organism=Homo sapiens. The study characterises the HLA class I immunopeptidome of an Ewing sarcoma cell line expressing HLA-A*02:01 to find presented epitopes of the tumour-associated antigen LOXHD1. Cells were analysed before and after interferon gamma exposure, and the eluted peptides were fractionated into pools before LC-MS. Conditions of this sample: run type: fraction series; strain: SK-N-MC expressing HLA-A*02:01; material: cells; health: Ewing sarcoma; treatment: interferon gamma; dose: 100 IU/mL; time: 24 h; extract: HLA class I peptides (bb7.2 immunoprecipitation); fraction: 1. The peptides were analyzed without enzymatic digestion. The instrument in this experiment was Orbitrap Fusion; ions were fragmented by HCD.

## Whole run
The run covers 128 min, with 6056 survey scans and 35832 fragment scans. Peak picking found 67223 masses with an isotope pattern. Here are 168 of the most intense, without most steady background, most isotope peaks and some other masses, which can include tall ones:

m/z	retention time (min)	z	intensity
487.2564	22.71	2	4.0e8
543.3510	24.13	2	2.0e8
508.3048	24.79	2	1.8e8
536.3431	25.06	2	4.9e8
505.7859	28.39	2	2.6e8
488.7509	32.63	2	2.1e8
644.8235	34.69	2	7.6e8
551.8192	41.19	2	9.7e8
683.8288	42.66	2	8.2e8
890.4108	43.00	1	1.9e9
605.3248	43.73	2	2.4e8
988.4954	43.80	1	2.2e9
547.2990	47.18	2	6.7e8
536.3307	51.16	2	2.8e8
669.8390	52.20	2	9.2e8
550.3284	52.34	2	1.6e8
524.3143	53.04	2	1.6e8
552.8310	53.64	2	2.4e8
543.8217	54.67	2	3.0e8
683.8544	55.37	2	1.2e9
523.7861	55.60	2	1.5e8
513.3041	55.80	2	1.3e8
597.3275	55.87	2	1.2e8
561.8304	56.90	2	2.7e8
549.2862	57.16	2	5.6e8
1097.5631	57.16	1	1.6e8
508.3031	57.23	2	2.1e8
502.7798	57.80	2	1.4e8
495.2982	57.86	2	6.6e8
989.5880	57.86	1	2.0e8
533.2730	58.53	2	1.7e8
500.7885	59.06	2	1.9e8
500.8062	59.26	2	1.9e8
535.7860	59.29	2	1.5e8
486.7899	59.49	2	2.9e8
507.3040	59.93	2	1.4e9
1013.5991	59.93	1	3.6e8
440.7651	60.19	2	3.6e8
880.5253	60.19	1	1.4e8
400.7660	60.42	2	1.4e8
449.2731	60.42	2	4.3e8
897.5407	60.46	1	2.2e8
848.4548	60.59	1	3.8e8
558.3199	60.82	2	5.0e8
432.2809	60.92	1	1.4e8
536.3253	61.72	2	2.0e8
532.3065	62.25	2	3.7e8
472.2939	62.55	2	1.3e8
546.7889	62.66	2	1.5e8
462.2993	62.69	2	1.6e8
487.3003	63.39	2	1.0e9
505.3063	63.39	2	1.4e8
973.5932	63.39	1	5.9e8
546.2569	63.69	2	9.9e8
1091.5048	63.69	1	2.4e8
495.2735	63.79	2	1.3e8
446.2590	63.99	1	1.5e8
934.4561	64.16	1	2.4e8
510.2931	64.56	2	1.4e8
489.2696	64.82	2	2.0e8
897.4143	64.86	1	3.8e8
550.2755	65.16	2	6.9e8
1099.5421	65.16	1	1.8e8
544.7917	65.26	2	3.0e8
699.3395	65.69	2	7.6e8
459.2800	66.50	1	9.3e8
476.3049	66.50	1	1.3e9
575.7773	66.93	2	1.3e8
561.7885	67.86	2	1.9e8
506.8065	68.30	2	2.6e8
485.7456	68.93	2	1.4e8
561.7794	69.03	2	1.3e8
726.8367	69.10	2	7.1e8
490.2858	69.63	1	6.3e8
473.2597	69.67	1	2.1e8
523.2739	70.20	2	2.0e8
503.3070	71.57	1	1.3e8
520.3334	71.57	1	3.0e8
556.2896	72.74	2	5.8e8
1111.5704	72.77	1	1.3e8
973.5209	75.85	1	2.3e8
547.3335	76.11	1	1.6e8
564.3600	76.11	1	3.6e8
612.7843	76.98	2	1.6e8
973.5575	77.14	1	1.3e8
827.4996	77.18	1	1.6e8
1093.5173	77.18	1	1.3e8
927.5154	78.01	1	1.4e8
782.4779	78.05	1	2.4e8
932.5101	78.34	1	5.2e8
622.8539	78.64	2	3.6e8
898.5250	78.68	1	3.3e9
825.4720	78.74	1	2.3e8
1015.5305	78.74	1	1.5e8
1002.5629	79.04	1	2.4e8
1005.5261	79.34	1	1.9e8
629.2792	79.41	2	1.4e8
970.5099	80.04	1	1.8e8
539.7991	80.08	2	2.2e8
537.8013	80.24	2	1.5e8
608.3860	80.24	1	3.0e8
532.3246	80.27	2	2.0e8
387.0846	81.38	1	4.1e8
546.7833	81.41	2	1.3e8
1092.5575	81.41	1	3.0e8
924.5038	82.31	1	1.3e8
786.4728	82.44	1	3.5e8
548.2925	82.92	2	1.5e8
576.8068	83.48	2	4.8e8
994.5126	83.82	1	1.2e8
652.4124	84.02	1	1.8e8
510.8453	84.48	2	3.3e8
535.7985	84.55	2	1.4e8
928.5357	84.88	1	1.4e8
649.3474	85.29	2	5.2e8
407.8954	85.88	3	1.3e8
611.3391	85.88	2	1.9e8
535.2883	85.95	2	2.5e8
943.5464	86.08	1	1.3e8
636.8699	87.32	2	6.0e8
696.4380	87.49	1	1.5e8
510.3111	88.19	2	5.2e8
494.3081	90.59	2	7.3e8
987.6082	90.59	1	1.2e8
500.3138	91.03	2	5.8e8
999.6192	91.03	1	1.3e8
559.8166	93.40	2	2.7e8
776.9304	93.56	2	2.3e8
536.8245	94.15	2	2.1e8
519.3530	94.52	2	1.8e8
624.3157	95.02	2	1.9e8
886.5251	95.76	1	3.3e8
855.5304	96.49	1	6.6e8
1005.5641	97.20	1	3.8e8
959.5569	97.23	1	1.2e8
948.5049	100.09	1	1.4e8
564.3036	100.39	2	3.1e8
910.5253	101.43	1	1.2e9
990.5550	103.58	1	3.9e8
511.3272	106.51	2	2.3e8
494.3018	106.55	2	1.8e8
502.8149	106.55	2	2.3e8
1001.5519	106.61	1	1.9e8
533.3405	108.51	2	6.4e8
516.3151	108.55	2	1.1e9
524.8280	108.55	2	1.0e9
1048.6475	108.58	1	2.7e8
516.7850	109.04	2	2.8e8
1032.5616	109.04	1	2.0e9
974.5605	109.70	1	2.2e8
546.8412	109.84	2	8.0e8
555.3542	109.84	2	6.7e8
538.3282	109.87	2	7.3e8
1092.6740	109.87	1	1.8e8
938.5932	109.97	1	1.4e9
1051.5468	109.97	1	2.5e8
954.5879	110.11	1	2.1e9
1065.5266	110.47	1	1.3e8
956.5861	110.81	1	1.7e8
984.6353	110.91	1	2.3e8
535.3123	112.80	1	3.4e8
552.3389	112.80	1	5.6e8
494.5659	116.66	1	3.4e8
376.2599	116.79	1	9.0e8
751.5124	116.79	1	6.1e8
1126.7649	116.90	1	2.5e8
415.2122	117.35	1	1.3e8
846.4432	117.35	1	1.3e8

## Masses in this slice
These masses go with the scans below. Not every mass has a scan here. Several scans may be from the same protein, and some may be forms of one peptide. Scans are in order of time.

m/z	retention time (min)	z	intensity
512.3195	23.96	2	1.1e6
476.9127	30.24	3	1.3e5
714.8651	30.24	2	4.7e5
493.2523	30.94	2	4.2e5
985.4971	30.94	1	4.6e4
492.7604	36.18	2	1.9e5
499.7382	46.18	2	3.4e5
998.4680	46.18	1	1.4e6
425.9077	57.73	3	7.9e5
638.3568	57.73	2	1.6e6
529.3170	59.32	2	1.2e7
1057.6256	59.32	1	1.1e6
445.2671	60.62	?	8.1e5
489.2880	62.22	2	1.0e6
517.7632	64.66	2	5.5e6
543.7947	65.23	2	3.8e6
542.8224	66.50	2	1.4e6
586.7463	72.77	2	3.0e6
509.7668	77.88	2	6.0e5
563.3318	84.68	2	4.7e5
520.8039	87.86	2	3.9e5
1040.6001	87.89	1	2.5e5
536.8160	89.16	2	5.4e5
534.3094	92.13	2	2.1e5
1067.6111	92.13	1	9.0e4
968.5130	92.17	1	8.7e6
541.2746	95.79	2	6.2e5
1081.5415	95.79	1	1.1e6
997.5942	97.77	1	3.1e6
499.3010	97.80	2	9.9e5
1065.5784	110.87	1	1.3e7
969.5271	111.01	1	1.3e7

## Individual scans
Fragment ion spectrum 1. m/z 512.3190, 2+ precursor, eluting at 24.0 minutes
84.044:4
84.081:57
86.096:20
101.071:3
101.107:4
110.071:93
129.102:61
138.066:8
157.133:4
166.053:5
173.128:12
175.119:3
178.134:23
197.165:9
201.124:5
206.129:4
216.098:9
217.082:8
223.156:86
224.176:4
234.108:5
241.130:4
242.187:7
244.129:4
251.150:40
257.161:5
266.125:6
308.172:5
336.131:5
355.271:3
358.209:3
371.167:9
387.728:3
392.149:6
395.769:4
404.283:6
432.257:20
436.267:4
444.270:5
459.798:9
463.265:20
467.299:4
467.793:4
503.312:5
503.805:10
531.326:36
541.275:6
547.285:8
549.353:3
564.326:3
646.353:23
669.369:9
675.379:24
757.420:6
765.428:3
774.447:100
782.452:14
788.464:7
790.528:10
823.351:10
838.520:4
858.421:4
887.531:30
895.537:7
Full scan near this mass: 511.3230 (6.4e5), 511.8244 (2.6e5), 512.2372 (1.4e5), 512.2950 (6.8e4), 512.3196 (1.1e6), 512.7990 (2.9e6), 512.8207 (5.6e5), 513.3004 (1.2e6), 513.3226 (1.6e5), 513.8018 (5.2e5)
Peak labels: 84.04 = Imm-Q-NH3, 84.08 = Imm-K-NH3, 86.10 = Imm-L/I, 101.07 = Imm-Q, 101.11 = a1, 110.07 = Imm-H, 216.10 = y2-H2O, 217.08 = y2-NH3, 224.18 = b2-H2O, 234.11 = y2, 242.19 = b2, 308.17 = int GIH, 355.27 = b3, 371.17 = y3, 395.77 = b7++, 436.27 = int KGIH, 459.80 = b8++, 503.31 = p-H2O++, 503.81 = p-NH3++, 541.28 = y5, 669.37 = y6, 765.43 = y7-NH3, 782.45 = y7, 790.53 = b7, 895.54 = y8
Sequence: KLIKGIHQS
Assignment confidence: 99%
From: E3 ubiquitin/ISG15 ligase TRIM25 (TRIM25, Q14258)

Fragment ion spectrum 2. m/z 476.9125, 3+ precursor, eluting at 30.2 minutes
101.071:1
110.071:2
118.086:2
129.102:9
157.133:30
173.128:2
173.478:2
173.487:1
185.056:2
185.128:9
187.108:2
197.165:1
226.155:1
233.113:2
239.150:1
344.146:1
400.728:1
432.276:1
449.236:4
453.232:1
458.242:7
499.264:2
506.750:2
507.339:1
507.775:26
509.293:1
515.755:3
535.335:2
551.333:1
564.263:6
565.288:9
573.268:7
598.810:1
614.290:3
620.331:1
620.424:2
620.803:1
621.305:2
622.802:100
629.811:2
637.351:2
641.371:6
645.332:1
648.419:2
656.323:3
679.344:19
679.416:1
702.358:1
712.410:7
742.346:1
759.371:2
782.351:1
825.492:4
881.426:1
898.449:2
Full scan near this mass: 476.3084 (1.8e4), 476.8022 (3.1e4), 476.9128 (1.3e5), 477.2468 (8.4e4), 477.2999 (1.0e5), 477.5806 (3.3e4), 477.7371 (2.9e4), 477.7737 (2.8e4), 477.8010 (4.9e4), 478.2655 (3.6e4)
Peak labels: 101.07 = Imm-Q, 118.09 = y1, 157.13 = a2, 185.13 = b2, 233.11 = y2, 344.15 = y3-NH3, 449.24 = y7-H2O++, 453.23 = y11+++, 458.24 = y7++, 499.26 = y8-NH3++, 507.78 = y8++, 565.29 = y9++, 598.81 = b10++, 614.29 = y10-NH3++, 622.80 = y10++, 645.33 = y5, 656.32 = b11++, 679.34 = y11++, 742.35 = y6-NH3, 759.37 = y6, 898.45 = y7-NH3
Sequence: ALDDVRNRQQDV
Assignment confidence: 99%
From: E3 ubiquitin/ISG15 ligase TRIM25 (TRIM25, Q14258)

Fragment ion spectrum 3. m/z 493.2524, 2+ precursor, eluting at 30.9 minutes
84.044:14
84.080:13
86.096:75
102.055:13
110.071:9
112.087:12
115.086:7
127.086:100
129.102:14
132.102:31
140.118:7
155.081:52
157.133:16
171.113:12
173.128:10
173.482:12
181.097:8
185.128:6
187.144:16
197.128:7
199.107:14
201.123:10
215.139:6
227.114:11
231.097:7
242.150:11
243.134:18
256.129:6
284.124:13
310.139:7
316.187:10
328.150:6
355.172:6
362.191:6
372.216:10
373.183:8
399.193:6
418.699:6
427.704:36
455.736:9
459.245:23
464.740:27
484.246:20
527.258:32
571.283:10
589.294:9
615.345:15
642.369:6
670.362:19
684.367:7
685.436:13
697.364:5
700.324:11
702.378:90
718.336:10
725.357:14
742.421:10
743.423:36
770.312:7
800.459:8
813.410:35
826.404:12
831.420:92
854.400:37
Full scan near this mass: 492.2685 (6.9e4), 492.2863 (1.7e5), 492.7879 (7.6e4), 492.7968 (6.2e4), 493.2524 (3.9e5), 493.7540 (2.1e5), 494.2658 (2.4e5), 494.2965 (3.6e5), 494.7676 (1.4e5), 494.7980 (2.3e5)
Peak labels: 84.04 = Imm-E-H2O, 86.10 = Imm-L/I, 102.06 = Imm-E, 112.09 = Imm-R-NH3, 127.09 = a2, 132.10 = y1, 155.08 = b2, 171.11 = int PT-CO, 181.10 = int PT-H2O, 199.11 = int PT, 231.10 = int TE, 243.13 = y2-H2O, 256.13 = a3, 284.12 = b3, 310.14 = int PTE-H2O, 328.15 = int PTE, 355.17 = int ESR-H2O, 362.19 = y3, 373.18 = int ESR, 418.70 = b8-H2O++, 427.70 = b8++, 455.74 = y8-H2O++, 459.25 = y4, 464.74 = y8++, 484.25 = p-H2O++, 527.26 = b5, 615.35 = y5, 684.37 = y6-H2O, 697.36 = a7, 702.38 = y6, 725.36 = b7, 813.41 = y7-H2O, 826.40 = a8, 831.42 = y7, 854.40 = b8
Sequence: GPESRPTEL
Assignment confidence: 99%
From: Calcineurin-binding protein cabin-1 (CABIN1, Q9Y6J0)

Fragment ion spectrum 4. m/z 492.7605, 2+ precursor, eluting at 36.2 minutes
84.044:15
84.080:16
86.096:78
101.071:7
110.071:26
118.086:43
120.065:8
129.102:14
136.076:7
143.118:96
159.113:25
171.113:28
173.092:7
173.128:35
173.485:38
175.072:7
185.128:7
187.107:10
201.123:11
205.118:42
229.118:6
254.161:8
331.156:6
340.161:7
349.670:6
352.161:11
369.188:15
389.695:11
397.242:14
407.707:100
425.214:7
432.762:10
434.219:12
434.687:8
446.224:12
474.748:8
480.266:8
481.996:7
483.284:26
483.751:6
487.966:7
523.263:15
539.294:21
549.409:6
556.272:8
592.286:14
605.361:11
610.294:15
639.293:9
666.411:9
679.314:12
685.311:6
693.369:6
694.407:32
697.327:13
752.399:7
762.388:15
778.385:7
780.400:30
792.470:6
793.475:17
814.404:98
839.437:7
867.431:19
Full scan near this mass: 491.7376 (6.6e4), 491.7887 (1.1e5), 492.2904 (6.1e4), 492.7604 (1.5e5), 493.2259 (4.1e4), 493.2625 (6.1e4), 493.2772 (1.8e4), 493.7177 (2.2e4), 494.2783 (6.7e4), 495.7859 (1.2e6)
Peak labels: 86.10 = Imm-L/I, 118.09 = y1, 143.12 = a2, 171.11 = b2, 175.07 = int SS, 187.11 = y2-H2O, 205.12 = y2, 254.16 = int PR, 369.19 = int PRD, 407.71 = y8++, 425.21 = b9-H2O++, 434.22 = b9++, 446.22 = y5, 483.75 = p-H2O++, 523.26 = int PRDPG, 539.29 = b5, 610.29 = int PRDPGS, 693.37 = b7, 752.40 = a8, 762.39 = b8-H2O, 780.40 = b8, 814.40 = y8, 839.44 = a9, 867.43 = b9
Sequence: GLPRDPGSSV
Assignment confidence: 98%
From: Netrin receptor UNC5B (UNC5B, Q8IZJ1)

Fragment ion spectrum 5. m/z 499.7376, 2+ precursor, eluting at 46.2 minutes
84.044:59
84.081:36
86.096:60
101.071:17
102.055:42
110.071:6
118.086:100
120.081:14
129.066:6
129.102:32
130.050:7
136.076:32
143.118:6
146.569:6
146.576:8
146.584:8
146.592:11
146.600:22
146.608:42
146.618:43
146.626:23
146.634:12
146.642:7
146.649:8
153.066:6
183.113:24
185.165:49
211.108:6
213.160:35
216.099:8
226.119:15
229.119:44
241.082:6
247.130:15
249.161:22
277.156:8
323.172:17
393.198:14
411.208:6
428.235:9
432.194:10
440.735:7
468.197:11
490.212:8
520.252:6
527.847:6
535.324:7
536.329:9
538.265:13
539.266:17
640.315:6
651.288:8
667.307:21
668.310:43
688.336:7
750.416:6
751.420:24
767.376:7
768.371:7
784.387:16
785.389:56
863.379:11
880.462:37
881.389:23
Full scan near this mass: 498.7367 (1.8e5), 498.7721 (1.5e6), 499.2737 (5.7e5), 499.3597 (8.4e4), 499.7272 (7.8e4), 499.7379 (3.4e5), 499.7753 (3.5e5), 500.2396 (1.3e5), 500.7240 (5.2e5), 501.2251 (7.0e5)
Peak labels: 84.04 = Imm-E-H2O, 86.10 = Imm-L/I, 102.06 = Imm-E, 118.09 = y1, 136.08 = Imm-Y, 229.12 = y2-H2O, 247.13 = y2, 249.16 = a2, 277.16 = b2, 863.38 = b8-H2O, 881.39 = b8
Sequence: YIEGTSTEV
Assignment confidence: 98%
From: Calcineurin-binding protein cabin-1 (CABIN1, Q9Y6J0)

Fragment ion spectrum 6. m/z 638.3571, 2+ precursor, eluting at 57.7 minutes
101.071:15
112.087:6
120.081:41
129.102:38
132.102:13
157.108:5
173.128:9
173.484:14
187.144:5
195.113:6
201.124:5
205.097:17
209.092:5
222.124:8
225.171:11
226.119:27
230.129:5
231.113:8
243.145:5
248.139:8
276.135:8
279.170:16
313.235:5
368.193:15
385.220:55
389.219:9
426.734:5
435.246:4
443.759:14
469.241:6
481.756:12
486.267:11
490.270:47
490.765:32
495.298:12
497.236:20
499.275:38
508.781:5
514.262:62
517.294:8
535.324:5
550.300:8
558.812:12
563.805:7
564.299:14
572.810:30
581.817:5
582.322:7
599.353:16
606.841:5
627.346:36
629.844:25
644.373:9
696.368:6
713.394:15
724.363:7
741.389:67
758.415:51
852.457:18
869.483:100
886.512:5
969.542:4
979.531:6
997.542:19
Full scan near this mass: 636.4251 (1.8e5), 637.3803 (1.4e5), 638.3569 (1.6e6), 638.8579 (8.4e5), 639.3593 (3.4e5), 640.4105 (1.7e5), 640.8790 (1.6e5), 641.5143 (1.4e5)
Peak labels: 101.07 = Imm-Q, 112.09 = Imm-R-NH3, 120.08 = Imm-F, 132.10 = y1, 243.15 = int NK, 248.14 = int QF-CO, 276.14 = int QF, 279.17 = y2, 368.19 = b3-NH3, 385.22 = b3, 389.22 = y3-H2O, 426.73 = b7-NH3++, 435.25 = b7++, 486.27 = a4, 490.27 = b8-H2O++, 490.77 = b8-NH3++, 497.24 = b4-NH3, 499.28 = b8++, 514.26 = b4, 535.32 = y4, 563.81 = b9-H2O++, 564.30 = b9-NH3++, 572.81 = b9++, 599.35 = a5, 627.35 = b5, 629.84 = p-NH3++, 713.39 = a6, 724.36 = b6-NH3, 741.39 = b6, 852.46 = b7-NH3, 869.48 = b7, 969.54 = a8, 979.53 = b8-H2O, 997.54 = b8
Sequence: RLDEINKQFL
Assignment confidence: 99%
From: Allograft inflammatory factor 1 (AIF1, P55008)

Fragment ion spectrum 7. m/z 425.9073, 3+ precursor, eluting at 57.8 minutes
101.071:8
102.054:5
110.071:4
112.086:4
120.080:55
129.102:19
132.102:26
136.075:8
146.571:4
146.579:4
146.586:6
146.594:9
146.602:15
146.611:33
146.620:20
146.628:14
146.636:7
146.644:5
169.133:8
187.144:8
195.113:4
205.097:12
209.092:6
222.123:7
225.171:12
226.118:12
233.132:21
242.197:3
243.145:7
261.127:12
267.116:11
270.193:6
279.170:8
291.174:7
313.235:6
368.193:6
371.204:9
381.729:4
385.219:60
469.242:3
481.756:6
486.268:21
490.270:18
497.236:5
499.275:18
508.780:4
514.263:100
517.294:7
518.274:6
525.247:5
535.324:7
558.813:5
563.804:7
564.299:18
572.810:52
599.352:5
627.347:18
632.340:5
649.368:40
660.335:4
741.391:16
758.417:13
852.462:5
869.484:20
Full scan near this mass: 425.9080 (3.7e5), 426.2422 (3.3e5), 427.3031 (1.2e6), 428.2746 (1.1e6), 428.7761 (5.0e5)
The same neutral mass as scan 6, at another charge and at about the same time. Shared peaks include that scan's b5, b6, b7, b8++, b9++, y1, y2 and y4.
Peak labels: 101.07 = Imm-Q, 102.05 = Imm-E, 112.09 = Imm-R-NH3, 120.08 = Imm-F, 132.10 = y1, 242.20 = a2, 243.15 = int NK, 270.19 = b2, 279.17 = y2, 368.19 = b3-NH3, 371.20 = int NKQ, 381.73 = y6++, 385.22 = b3, 486.27 = a4, 490.27 = b8-H2O++, 497.24 = b4-NH3, 499.28 = b8++, 514.26 = b4, 518.27 = int NKQF, 535.32 = y4, 563.80 = b9-H2O++, 564.30 = b9-NH3++, 572.81 = b9++, 599.35 = a5, 627.35 = b5, 632.34 = y5-NH3, 649.37 = y5, 741.39 = b6, 852.46 = b7-NH3, 869.48 = b7
Sequence: RLDEINKQFL
Assignment confidence: 99%
From: Allograft inflammatory factor 1 (AIF1, P55008)

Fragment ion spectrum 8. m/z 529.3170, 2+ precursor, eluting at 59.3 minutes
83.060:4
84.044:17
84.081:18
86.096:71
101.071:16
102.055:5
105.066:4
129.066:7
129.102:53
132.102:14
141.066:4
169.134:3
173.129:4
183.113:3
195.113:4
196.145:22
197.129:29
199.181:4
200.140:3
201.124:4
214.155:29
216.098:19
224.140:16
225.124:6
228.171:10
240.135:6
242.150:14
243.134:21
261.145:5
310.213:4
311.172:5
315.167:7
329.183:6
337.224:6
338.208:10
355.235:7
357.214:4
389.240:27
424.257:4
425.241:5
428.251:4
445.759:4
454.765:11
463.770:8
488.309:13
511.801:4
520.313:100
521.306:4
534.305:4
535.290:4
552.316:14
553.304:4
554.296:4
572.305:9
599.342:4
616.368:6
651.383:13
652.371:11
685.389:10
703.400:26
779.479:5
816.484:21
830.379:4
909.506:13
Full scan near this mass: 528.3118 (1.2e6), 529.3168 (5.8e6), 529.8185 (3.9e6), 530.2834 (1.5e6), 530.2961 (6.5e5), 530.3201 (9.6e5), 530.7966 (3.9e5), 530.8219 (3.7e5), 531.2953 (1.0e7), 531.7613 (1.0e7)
Peak labels: 84.04 = Imm-E-H2O, 84.08 = Imm-K-NH3, 86.10 = Imm-L/I, 101.07 = a1, 102.06 = Imm-E, 132.10 = y1, 173.13 = int LS-CO, 183.11 = int LS-H2O, 201.12 = int LS, 214.16 = a2, 216.10 = int SQ, 224.14 = b2-H2O, 225.12 = b2-NH3, 228.17 = int VK, 242.15 = b2, 243.13 = y2-H2O, 261.15 = y2, 311.17 = int LSQ-H2O, 315.17 = int SQV, 329.18 = int LSQ, 337.22 = b3-H2O, 338.21 = b3-NH3, 355.24 = b3, 357.21 = int VKE, 389.24 = y3, 424.26 = b4-H2O, 425.24 = b4-NH3, 428.25 = int LSQV, 454.77 = b8-H2O++, 463.77 = b8++, 488.31 = y4, 520.31 = p-H2O++, 552.32 = b5-H2O, 553.30 = b5-NH3, 599.34 = y5-NH3, 616.37 = y5, 651.38 = b6-H2O, 652.37 = b6-NH3, 685.39 = y6-H2O, 703.40 = y6, 779.48 = b7-H2O, 816.48 = y7, 909.51 = b8-NH3
Sequence: QLLSQVKEL
Assignment confidence: 99%
From: Golgin subfamily B member 1 (GOLGB1, Q14789)

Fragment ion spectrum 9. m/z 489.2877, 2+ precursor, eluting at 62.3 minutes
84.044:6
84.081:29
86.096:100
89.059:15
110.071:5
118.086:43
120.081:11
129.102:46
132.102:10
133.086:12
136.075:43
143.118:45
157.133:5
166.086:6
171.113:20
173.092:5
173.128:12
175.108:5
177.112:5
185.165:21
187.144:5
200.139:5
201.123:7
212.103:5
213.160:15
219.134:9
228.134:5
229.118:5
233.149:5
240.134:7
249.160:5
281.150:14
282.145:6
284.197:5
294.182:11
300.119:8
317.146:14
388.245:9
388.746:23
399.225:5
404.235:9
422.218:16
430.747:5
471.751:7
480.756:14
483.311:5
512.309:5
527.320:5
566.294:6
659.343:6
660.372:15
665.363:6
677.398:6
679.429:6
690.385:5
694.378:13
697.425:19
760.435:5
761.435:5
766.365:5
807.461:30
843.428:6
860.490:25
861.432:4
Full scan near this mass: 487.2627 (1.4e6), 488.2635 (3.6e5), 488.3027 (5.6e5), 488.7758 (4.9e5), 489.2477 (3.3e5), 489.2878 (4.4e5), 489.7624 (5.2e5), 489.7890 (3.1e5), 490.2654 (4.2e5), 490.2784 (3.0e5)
Peak labels: 84.04 = Imm-E-H2O, 84.08 = Imm-K-NH3, 86.10 = Imm-L/I, 118.09 = y1, 136.08 = Imm-Y, 143.12 = a2, 171.11 = b2, 281.15 = y2, 284.20 = b3, 404.24 = y7++, 430.75 = b8++, 694.38 = y6, 697.43 = b7, 807.46 = y7, 860.49 = b8
Sequence: GLLEKGVYV
Assignment confidence: 95%
From: Glutamate receptor-interacting protein 1 (GRIP1, Q9Y3R0) (or a close relative)

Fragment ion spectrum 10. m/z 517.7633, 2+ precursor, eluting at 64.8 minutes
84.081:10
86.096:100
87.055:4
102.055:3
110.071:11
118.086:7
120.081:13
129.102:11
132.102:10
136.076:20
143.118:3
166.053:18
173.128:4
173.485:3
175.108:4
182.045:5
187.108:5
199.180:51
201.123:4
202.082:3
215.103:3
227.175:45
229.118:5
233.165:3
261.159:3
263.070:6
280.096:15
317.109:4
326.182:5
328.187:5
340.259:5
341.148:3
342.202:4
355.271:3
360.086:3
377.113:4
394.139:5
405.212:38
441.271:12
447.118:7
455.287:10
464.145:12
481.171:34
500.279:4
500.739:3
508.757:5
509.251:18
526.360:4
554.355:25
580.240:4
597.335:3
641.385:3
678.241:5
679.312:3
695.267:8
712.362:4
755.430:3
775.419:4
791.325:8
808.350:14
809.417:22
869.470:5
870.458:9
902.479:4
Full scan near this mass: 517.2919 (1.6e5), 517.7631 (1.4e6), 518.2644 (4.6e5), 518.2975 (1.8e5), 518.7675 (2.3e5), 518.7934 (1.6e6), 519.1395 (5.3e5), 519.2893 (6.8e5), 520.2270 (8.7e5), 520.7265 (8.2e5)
Peak labels: 86.10 = Imm-L/I, 87.06 = Imm-N, 102.06 = y1-CH4SO, 166.05 = y1, 187.11 = int VS, 199.18 = a2, 201.12 = int ID-CO, 202.08 = int SN, 215.10 = int DV, 227.18 = b2, 229.12 = int ID, 263.07 = y2-NH3, 280.10 = y2, 328.19 = int IDV, 340.26 = b3, 342.20 = int LID, 377.11 = y3-NH3, 394.14 = y3, 441.27 = int LIDV, 455.29 = b4, 464.15 = y4-NH3, 481.17 = y4, 508.76 = p-H2O++, 509.25 = p-NH3++, 526.36 = a5, 554.36 = b5, 580.24 = y5, 641.39 = b6, 678.24 = y6-NH3, 695.27 = y6, 755.43 = b7, 791.33 = y7-NH3, 808.35 = y7, 869.47 = b8
Sequence: ILIDVSNNM[Oxidation]
Assignment confidence: 99%
From: Metalloreductase STEAP2 (STEAP2, Q8NFT2)

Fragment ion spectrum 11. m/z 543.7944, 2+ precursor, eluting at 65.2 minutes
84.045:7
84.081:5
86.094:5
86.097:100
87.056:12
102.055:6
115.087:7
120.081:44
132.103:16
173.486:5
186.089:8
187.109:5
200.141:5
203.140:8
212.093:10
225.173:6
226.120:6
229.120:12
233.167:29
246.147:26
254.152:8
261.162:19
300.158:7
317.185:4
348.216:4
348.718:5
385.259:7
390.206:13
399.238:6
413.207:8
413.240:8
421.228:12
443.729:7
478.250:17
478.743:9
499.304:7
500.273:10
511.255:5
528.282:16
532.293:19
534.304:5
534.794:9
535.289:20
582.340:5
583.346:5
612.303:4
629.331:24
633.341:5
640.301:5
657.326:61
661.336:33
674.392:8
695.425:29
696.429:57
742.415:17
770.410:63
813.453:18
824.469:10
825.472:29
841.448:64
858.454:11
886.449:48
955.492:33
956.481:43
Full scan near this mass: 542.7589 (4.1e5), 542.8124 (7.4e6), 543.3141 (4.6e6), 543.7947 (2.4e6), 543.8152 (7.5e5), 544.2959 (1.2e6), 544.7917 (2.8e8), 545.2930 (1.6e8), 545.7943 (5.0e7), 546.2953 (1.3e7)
Peak labels: 84.05 = Imm-E-H2O, 86.10 = Imm-L/I, 87.06 = Imm-N, 102.06 = Imm-E, 132.10 = y1, 186.09 = int AN, 229.12 = y2-NH3, 246.15 = y2, 300.16 = y3-NH3, 317.19 = y3, 399.24 = b3, 413.24 = y4-NH3, 421.23 = b7++, 478.25 = b8++, 511.26 = b4-NH3, 528.28 = b4, 534.79 = p-H2O++, 535.29 = p-NH3++, 629.33 = a5, 640.30 = b5-NH3, 657.33 = b5, 742.42 = a6, 770.41 = b6, 813.45 = a7, 841.45 = b7, 955.49 = b8
Sequence: RLEEELANL
Assignment confidence: 95%
From: Golgin subfamily B member 1 (GOLGB1, Q14789)
Likely co-fragmented peptide: FLEPVNPRL [z=2] - 261.16 = b2, 385.26 = y3, 390.21 = b3, 499.30 = y4, 695.43 = y6, 824.47 = y7

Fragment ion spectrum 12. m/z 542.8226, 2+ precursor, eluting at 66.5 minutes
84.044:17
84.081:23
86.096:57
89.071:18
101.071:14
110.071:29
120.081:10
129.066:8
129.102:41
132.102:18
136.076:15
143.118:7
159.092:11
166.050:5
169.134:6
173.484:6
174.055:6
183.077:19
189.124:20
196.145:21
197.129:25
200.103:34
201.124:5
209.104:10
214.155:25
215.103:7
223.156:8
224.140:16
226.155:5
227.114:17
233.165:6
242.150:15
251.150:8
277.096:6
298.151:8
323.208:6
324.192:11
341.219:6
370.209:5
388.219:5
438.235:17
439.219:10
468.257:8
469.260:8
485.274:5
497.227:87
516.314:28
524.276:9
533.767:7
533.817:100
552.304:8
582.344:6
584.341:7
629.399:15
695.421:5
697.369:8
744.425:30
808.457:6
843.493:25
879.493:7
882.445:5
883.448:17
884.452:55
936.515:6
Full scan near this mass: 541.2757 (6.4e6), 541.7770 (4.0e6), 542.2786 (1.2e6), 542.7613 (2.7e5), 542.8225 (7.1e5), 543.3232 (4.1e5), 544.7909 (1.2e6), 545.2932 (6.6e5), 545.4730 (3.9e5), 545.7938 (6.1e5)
Peak labels: 84.04 = Imm-Q-NH3, 84.08 = Imm-K-NH3, 86.10 = Imm-L/I, 101.07 = a1, 129.07 = int AG, 132.10 = y1, 189.12 = y2, 200.10 = int QA, 214.16 = a2, 215.10 = int VD, 224.14 = b2-H2O, 242.15 = b2, 323.21 = b3-H2O, 324.19 = b3-NH3, 341.22 = b3, 370.21 = y4-H2O, 388.22 = y4, 438.24 = b4-H2O, 439.22 = b4-NH3, 485.27 = int DLKQ, 516.31 = y5, 533.82 = p-H2O++, 552.30 = b5-NH3, 629.40 = y6, 744.43 = y7, 808.46 = b7-NH3, 843.49 = y8, 879.49 = b8-NH3, 936.52 = b9-NH3
Sequence: QLVDLKQAGL
Assignment confidence: 99%
From: E3 ubiquitin/ISG15 ligase TRIM25 (TRIM25, Q14258)

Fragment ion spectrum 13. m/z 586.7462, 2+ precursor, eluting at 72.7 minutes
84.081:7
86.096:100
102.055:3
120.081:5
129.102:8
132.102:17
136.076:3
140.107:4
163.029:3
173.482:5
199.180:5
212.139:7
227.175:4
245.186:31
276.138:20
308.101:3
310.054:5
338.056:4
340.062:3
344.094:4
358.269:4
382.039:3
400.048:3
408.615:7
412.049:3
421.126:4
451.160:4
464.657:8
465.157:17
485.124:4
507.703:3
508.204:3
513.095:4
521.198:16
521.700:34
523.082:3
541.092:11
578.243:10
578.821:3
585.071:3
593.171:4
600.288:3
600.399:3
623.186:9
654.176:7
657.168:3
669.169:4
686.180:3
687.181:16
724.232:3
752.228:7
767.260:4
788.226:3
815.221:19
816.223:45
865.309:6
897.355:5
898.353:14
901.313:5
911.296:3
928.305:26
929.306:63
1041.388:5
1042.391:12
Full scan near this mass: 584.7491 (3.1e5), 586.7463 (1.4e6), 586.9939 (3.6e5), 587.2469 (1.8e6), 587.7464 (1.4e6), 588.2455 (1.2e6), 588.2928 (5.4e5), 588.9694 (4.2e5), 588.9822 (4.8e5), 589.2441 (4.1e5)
Peak labels: none made
Sequence: not identified

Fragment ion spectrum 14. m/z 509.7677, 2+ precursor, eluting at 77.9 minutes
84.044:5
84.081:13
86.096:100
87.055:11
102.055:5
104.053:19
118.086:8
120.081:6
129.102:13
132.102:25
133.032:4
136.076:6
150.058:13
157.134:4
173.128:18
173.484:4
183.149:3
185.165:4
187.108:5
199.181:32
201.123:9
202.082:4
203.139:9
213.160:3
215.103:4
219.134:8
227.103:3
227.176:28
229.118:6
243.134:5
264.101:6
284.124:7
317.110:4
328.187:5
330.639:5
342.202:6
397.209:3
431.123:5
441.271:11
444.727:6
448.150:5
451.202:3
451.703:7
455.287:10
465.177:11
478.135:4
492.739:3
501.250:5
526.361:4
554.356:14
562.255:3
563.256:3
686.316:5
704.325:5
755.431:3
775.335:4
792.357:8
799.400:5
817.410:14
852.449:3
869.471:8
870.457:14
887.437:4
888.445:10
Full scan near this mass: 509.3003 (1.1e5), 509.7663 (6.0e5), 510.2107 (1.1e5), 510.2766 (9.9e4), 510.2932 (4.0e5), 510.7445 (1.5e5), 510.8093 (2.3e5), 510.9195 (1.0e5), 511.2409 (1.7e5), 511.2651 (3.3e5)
Against scan 10, this peptide measures about 15.99 Da lighter. Recurring here: scan 10's b2, b4, b5, b7 and b8. Shifted by that mass: that scan's y1 to 150.06, y2 to 264.10, y4 to 465.18, y7 to 792.36.
Peak labels: 86.10 = Imm-L/I, 87.06 = Imm-N, 104.05 = Imm-M, 150.06 = y1, 187.11 = int VS, 199.18 = a2, 201.12 = int ID-CO, 202.08 = int SN, 215.10 = int DV, 227.18 = b2, 229.12 = int ID, 264.10 = y2, 328.19 = int IDV, 342.20 = int LID, 441.27 = int LIDV, 448.15 = y4-NH3, 455.29 = b4, 465.18 = y4, 501.25 = p-NH3++, 526.36 = a5, 554.36 = b5, 755.43 = b7, 775.34 = y7-NH3, 792.36 = y7, 852.45 = b8-NH3, 869.47 = b8, 887.44 = y8-H2O
Sequence: ILIDVSNNM
Assignment confidence: 99%
From: Metalloreductase STEAP2 (STEAP2, Q8NFT2)

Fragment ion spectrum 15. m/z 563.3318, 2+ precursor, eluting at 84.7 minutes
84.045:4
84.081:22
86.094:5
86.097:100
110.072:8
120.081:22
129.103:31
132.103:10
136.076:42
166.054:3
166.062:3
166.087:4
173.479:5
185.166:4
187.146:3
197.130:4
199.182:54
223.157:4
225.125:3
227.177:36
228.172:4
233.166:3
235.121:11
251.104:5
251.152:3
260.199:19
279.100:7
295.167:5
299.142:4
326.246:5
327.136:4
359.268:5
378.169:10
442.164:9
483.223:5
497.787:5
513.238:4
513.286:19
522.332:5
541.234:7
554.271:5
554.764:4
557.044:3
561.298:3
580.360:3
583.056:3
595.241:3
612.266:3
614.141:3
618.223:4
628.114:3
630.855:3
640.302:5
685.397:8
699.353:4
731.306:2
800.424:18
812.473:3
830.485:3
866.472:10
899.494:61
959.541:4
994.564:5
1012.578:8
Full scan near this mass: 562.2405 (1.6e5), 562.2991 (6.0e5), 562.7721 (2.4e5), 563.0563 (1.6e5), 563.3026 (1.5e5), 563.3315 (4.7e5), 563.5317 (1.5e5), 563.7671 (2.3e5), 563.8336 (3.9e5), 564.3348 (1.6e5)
Peak labels: 84.08 = Imm-K-NH3, 86.10 = Imm-L/I, 132.10 = y1, 136.08 = Imm-Y, 199.18 = a2, 227.18 = b2, 228.17 = int VK, 251.10 = int DY-CO, 260.20 = y2, 279.10 = int DY, 299.14 = int YY-CO, 326.25 = b3, 327.14 = int YY, 359.27 = y3, 378.17 = int VDY, 442.16 = int DYY, 497.79 = b8++, 522.33 = y4, 541.23 = int VDYY, 685.40 = y5, 800.42 = y6, 866.47 = b7, 899.49 = y7, 994.56 = b8, 1012.58 = y8
Sequence: LLVDYYVKI
Assignment confidence: 99%
From: HAUS augmin-like complex subunit 4 (HAUS4, Q9H6D7)

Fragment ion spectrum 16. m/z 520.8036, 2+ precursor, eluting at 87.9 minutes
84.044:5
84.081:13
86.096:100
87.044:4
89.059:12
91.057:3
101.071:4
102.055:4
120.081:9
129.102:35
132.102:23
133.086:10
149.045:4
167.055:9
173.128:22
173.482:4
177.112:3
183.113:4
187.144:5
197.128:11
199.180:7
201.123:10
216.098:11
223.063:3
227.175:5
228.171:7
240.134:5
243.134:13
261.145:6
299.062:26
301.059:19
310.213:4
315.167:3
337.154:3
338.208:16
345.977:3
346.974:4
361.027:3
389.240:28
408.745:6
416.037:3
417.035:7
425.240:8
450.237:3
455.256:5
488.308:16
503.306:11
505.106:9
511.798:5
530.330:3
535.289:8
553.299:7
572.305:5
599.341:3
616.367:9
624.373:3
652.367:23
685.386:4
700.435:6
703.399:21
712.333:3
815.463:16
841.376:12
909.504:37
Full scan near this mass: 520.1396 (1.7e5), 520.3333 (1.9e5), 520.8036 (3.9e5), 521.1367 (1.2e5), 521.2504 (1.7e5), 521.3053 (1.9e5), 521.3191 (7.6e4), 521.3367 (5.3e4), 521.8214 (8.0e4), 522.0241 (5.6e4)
Against scan 8, the neutral mass is about 17.03 Da lighter. Shared peaks include scan 8's y1, y2, y3, y4, y5 and y6. Shifted by that mass, divided by the ion's charge: scan 8's b3 to 338.21, b8++ to 455.26.
Peak labels: 84.04 = a1, 84.08 = Imm-K-NH3, 86.10 = Imm-L/I, 101.07 = Imm-Q, 102.06 = Imm-E, 132.10 = y1, 173.13 = int LS-CO, 183.11 = int LS-H2O, 197.13 = a2, 199.18 = int LL-CO, 201.12 = int LS, 216.10 = int SQ, 227.18 = int LL, 228.17 = int VK, 243.13 = y2-H2O, 261.15 = y2, 310.21 = a3, 315.17 = int SQV, 338.21 = b3, 389.24 = y3, 408.75 = y7++, 425.24 = b4, 455.26 = b8++, 488.31 = y4, 511.80 = p-H2O++, 535.29 = b5-H2O, 553.30 = b5, 599.34 = y5-NH3, 616.37 = y5, 624.37 = a6, 652.37 = b6, 685.39 = y6-H2O, 703.40 = y6, 909.50 = b8
Sequence: [Gln->pyro-Glu]-QLLSQVKEL
Assignment confidence: 99%
From: Golgin subfamily B member 1 (GOLGB1, Q14789)

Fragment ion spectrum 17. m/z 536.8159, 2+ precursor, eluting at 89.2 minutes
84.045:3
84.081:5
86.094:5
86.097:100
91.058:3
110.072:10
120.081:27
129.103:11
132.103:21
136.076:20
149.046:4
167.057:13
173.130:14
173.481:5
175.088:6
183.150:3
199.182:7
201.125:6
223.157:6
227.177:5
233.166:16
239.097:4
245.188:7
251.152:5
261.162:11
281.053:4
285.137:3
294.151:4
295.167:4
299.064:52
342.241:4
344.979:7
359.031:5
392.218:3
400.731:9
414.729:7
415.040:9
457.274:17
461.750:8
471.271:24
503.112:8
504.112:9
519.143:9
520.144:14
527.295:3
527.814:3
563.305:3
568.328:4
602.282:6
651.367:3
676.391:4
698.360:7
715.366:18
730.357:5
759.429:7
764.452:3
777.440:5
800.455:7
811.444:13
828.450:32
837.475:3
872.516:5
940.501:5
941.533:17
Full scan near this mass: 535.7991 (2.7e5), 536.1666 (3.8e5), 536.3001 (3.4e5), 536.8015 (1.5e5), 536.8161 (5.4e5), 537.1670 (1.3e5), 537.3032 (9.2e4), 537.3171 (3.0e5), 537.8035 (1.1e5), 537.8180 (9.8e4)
Peak labels: 86.10 = Imm-L/I, 110.07 = Imm-H, 120.08 = Imm-F, 132.10 = y1, 199.18 = a2, 227.18 = b2, 233.17 = int LF-CO, 245.19 = y2, 261.16 = int LF, 285.14 = int FH, 414.73 = b7++, 471.27 = b8++, 527.81 = p-H2O++, 568.33 = b5, 651.37 = b6-CH4SO, 715.37 = b6, 764.45 = b7-CH4SO, 800.46 = a7, 828.45 = b7, 941.53 = b8
Sequence: LLFHGM[Oxidation]LLL
Assignment confidence: 99%
From: Probable palmitoyltransferase ZDHHC24 (ZDHHC24, Q6UX98)

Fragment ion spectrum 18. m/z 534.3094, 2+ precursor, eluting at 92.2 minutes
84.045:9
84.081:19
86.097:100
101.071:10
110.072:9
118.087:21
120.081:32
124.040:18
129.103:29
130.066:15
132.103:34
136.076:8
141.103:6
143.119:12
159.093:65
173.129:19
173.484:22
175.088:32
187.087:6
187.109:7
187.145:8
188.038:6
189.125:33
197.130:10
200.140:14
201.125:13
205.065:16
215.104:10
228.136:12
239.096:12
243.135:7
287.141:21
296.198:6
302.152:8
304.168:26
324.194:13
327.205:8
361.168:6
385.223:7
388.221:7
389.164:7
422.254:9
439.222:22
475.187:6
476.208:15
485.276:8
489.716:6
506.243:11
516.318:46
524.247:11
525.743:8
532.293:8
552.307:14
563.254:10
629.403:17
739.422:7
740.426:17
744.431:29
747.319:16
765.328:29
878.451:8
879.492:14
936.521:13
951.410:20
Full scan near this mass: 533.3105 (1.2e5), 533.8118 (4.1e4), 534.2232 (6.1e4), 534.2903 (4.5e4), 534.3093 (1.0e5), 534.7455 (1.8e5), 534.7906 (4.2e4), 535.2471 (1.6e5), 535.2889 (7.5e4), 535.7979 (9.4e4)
Against scan 12, the neutral mass is about 17.03 Da lighter. The peaks in common include that scan's y1, y2, y4, y5, y6 and y7. Moved by the same mass: that scan's b3 to 324.19.
Peak labels: 84.05 = a1, 84.08 = Imm-K-NH3, 86.10 = Imm-L/I, 101.07 = Imm-Q, 132.10 = y1, 189.13 = y2, 197.13 = a2, 296.20 = a3, 324.19 = b3, 385.22 = int KQAG, 388.22 = y4, 422.25 = y8++, 439.22 = b4, 485.28 = int DLKQ, 516.32 = y5, 552.31 = b5, 629.40 = y6, 744.43 = y7, 879.49 = b8, 936.52 = b9
Sequence: [Gln->pyro-Glu]-QLVDLKQAGL
Assignment confidence: 99%
From: E3 ubiquitin/ISG15 ligase TRIM25 (TRIM25, Q14258)

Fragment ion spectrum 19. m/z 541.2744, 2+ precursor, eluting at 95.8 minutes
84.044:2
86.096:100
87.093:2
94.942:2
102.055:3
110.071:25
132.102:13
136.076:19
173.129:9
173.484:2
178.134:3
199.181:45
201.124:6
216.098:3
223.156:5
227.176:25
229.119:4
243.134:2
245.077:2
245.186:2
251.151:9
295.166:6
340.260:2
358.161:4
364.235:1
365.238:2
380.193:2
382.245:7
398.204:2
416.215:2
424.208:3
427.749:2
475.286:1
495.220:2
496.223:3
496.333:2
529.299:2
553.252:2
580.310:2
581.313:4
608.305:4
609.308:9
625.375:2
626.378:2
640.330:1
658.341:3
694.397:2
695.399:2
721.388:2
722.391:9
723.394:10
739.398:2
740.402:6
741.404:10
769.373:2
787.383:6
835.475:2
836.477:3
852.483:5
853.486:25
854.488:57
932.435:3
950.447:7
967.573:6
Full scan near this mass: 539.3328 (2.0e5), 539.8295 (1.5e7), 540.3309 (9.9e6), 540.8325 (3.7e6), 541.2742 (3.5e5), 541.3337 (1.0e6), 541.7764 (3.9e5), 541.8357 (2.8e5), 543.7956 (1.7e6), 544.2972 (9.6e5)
Peak labels: 84.04 = Imm-E-H2O, 86.10 = Imm-L/I, 102.06 = Imm-E, 132.10 = y1, 136.08 = Imm-Y, 173.13 = a2, 201.12 = b2, 295.17 = y2, 398.20 = b4-H2O, 416.22 = b4, 424.21 = y3, 529.30 = b5, 553.25 = y4, 640.33 = b6-H2O, 658.34 = b6, 769.37 = b7-H2O, 787.38 = b7, 932.44 = b8-H2O, 950.45 = b8
Sequence: SLSQLEEYL
Assignment confidence: 99%
From: Katanin-interacting protein (KATNIP, O60303)
Likely co-fragmented peptide: LIIDEIHLL [z=2] - 227.18 = b2, 245.19 = y2, 340.26 = b3, 382.25 = y3, 739.40 = y6, 852.48 = y7

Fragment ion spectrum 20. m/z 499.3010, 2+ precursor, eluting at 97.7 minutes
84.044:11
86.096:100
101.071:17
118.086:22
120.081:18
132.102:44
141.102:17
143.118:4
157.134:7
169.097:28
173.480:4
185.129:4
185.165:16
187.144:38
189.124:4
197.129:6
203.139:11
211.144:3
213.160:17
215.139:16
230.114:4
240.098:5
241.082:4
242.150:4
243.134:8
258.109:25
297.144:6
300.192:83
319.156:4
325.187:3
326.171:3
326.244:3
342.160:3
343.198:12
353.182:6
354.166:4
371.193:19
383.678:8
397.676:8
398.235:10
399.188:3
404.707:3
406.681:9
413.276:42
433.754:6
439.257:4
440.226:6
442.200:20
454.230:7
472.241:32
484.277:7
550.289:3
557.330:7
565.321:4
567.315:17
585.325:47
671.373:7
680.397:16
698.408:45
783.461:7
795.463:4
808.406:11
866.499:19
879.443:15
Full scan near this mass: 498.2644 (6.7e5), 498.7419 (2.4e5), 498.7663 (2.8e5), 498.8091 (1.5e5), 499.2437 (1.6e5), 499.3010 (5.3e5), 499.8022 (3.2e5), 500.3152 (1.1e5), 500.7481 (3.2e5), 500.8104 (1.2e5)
Peak labels: 84.04 = Imm-E-H2O, 86.10 = Imm-L/I, 101.07 = Imm-Q, 132.10 = y1, 141.10 = int PA-CO, 169.10 = int PA, 185.13 = y2-H2O, 187.14 = a2, 197.13 = b2-H2O, 203.14 = y2, 211.14 = int LP, 215.14 = b2, 230.11 = int QE-CO, 240.10 = int QE-H2O, 242.15 = int IQ, 243.13 = int EI, 258.11 = int QE, 300.19 = y3, 325.19 = b3-H2O, 326.17 = b3-NH3, 343.20 = b3, 353.18 = int IQE-H2O, 371.19 = int IQE, 413.28 = y4, 454.23 = b4-H2O, 472.24 = b4, 484.28 = int IQEI, 557.33 = a5, 567.32 = b5-H2O, 585.33 = b5, 680.40 = b6-H2O, 698.41 = b6, 783.46 = y7, 795.46 = b7, 866.50 = b8
Sequence: TIQEILPAL
Assignment confidence: 99%
From: Importin subunit alpha-3 (KPNA4, O00629)

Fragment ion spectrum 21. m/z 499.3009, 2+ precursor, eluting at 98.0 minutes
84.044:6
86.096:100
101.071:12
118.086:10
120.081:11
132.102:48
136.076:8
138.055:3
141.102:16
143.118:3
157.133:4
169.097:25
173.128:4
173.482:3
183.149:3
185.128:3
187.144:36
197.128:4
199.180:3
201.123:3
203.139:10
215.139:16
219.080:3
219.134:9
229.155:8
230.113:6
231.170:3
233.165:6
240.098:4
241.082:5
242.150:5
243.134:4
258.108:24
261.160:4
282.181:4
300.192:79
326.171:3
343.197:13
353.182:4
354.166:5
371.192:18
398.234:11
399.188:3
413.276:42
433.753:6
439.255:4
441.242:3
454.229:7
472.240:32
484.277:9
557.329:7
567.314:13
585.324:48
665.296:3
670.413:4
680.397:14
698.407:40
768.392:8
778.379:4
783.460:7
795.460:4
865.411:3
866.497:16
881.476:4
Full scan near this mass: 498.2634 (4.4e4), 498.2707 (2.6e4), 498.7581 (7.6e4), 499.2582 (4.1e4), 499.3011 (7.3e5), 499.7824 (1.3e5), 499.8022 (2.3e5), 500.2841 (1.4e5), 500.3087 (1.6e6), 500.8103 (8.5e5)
Same precursor as scan 20 and at about the same time. The peaks in common include that scan's b6, b7, b8, y1, y2, y3, y4 and y7.
Peak labels: 84.04 = Imm-E-H2O, 86.10 = Imm-L/I, 101.07 = Imm-Q, 132.10 = y1, 141.10 = int PA-CO, 169.10 = int PA, 185.13 = y2-H2O, 187.14 = a2, 197.13 = b2-H2O, 203.14 = y2, 215.14 = b2, 230.11 = int QE-CO, 240.10 = int QE-H2O, 242.15 = int IQ, 243.13 = int EI, 258.11 = int QE, 282.18 = y3-H2O, 300.19 = y3, 326.17 = b3-NH3, 343.20 = b3, 353.18 = int IQE-H2O, 371.19 = int IQE, 413.28 = y4, 454.23 = b4-H2O, 472.24 = b4, 484.28 = int IQEI, 557.33 = a5, 567.31 = b5-H2O, 585.32 = b5, 670.41 = a6, 680.40 = b6-H2O, 698.41 = b6, 783.46 = y7, 795.46 = b7, 866.50 = b8
Sequence: TIQEILPAL
Assignment confidence: 99%
From: Importin subunit alpha-3 (KPNA4, O00629)

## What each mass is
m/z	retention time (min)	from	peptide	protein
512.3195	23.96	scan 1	KLIKGIHQS	TRIM25
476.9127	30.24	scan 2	ALDDVRNRQQDV	TRIM25
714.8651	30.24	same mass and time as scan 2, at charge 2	ALDDVRNRQQDV	TRIM25
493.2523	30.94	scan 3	GPESRPTEL	CABIN1
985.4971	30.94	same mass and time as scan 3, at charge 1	GPESRPTEL	CABIN1
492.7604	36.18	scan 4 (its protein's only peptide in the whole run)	GLPRDPGSSV	UNC5B (rests on one peptide)
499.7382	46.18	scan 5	YIEGTSTEV	CABIN1
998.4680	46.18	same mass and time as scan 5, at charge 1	YIEGTSTEV	CABIN1
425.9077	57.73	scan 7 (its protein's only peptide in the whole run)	RLDEINKQFL	AIF1 (rests on one peptide)
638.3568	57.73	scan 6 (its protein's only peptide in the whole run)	RLDEINKQFL	AIF1 (rests on one peptide)
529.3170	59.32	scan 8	QLLSQVKEL	GOLGB1
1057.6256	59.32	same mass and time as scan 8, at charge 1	QLLSQVKEL	GOLGB1
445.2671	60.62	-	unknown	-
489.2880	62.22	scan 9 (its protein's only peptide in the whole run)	GLLEKGVYV	GRIP1 (or a close relative) (rests on one peptide)
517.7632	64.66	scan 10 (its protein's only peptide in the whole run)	ILIDVSNNM[Oxidation]	STEAP2 (rests on one peptide)
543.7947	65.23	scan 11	RLEEELANL	GOLGB1
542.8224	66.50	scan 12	QLVDLKQAGL	TRIM25
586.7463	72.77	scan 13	unknown	-
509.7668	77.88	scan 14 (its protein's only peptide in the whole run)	ILIDVSNNM	STEAP2 (rests on one peptide)
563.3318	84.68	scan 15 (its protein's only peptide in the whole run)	LLVDYYVKI	HAUS4 (rests on one peptide)
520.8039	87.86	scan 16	[Gln->pyro-Glu]-QLLSQVKEL	GOLGB1
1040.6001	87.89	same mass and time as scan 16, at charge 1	[Gln->pyro-Glu]-QLLSQVKEL	GOLGB1
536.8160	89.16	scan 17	LLFHGM[Oxidation]LLL	ZDHHC24
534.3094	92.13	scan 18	[Gln->pyro-Glu]-QLVDLKQAGL	TRIM25
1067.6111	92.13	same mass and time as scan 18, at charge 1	[Gln->pyro-Glu]-QLVDLKQAGL	TRIM25
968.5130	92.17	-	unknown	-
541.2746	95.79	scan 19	SLSQLEEYL	KATNIP
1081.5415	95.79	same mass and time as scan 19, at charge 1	SLSQLEEYL	KATNIP
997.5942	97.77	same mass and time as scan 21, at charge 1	TIQEILPAL	KPNA4
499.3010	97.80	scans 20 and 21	TIQEILPAL	KPNA4
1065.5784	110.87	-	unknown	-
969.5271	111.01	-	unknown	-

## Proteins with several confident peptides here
- Scans 1, 2, 12 and 18: 3 peptides of E3 ubiquitin/ISG15 ligase TRIM25 (TRIM25, Q14258). These scans cover residues 219-230, 332-340 and 411-420 of its 630 residues.
- Scans 3 and 5: 2 peptides of Calcineurin-binding protein cabin-1 (CABIN1, Q9Y6J0). These scans cover residues 1032-1040 and 1789-1797 of its 2220 residues.
- Scans 8, 11 and 16: 2 peptides of Golgin subfamily B member 1 (GOLGB1, Q14789). These scans cover residues 748-756 and 1011-1019 of its 3259 residues.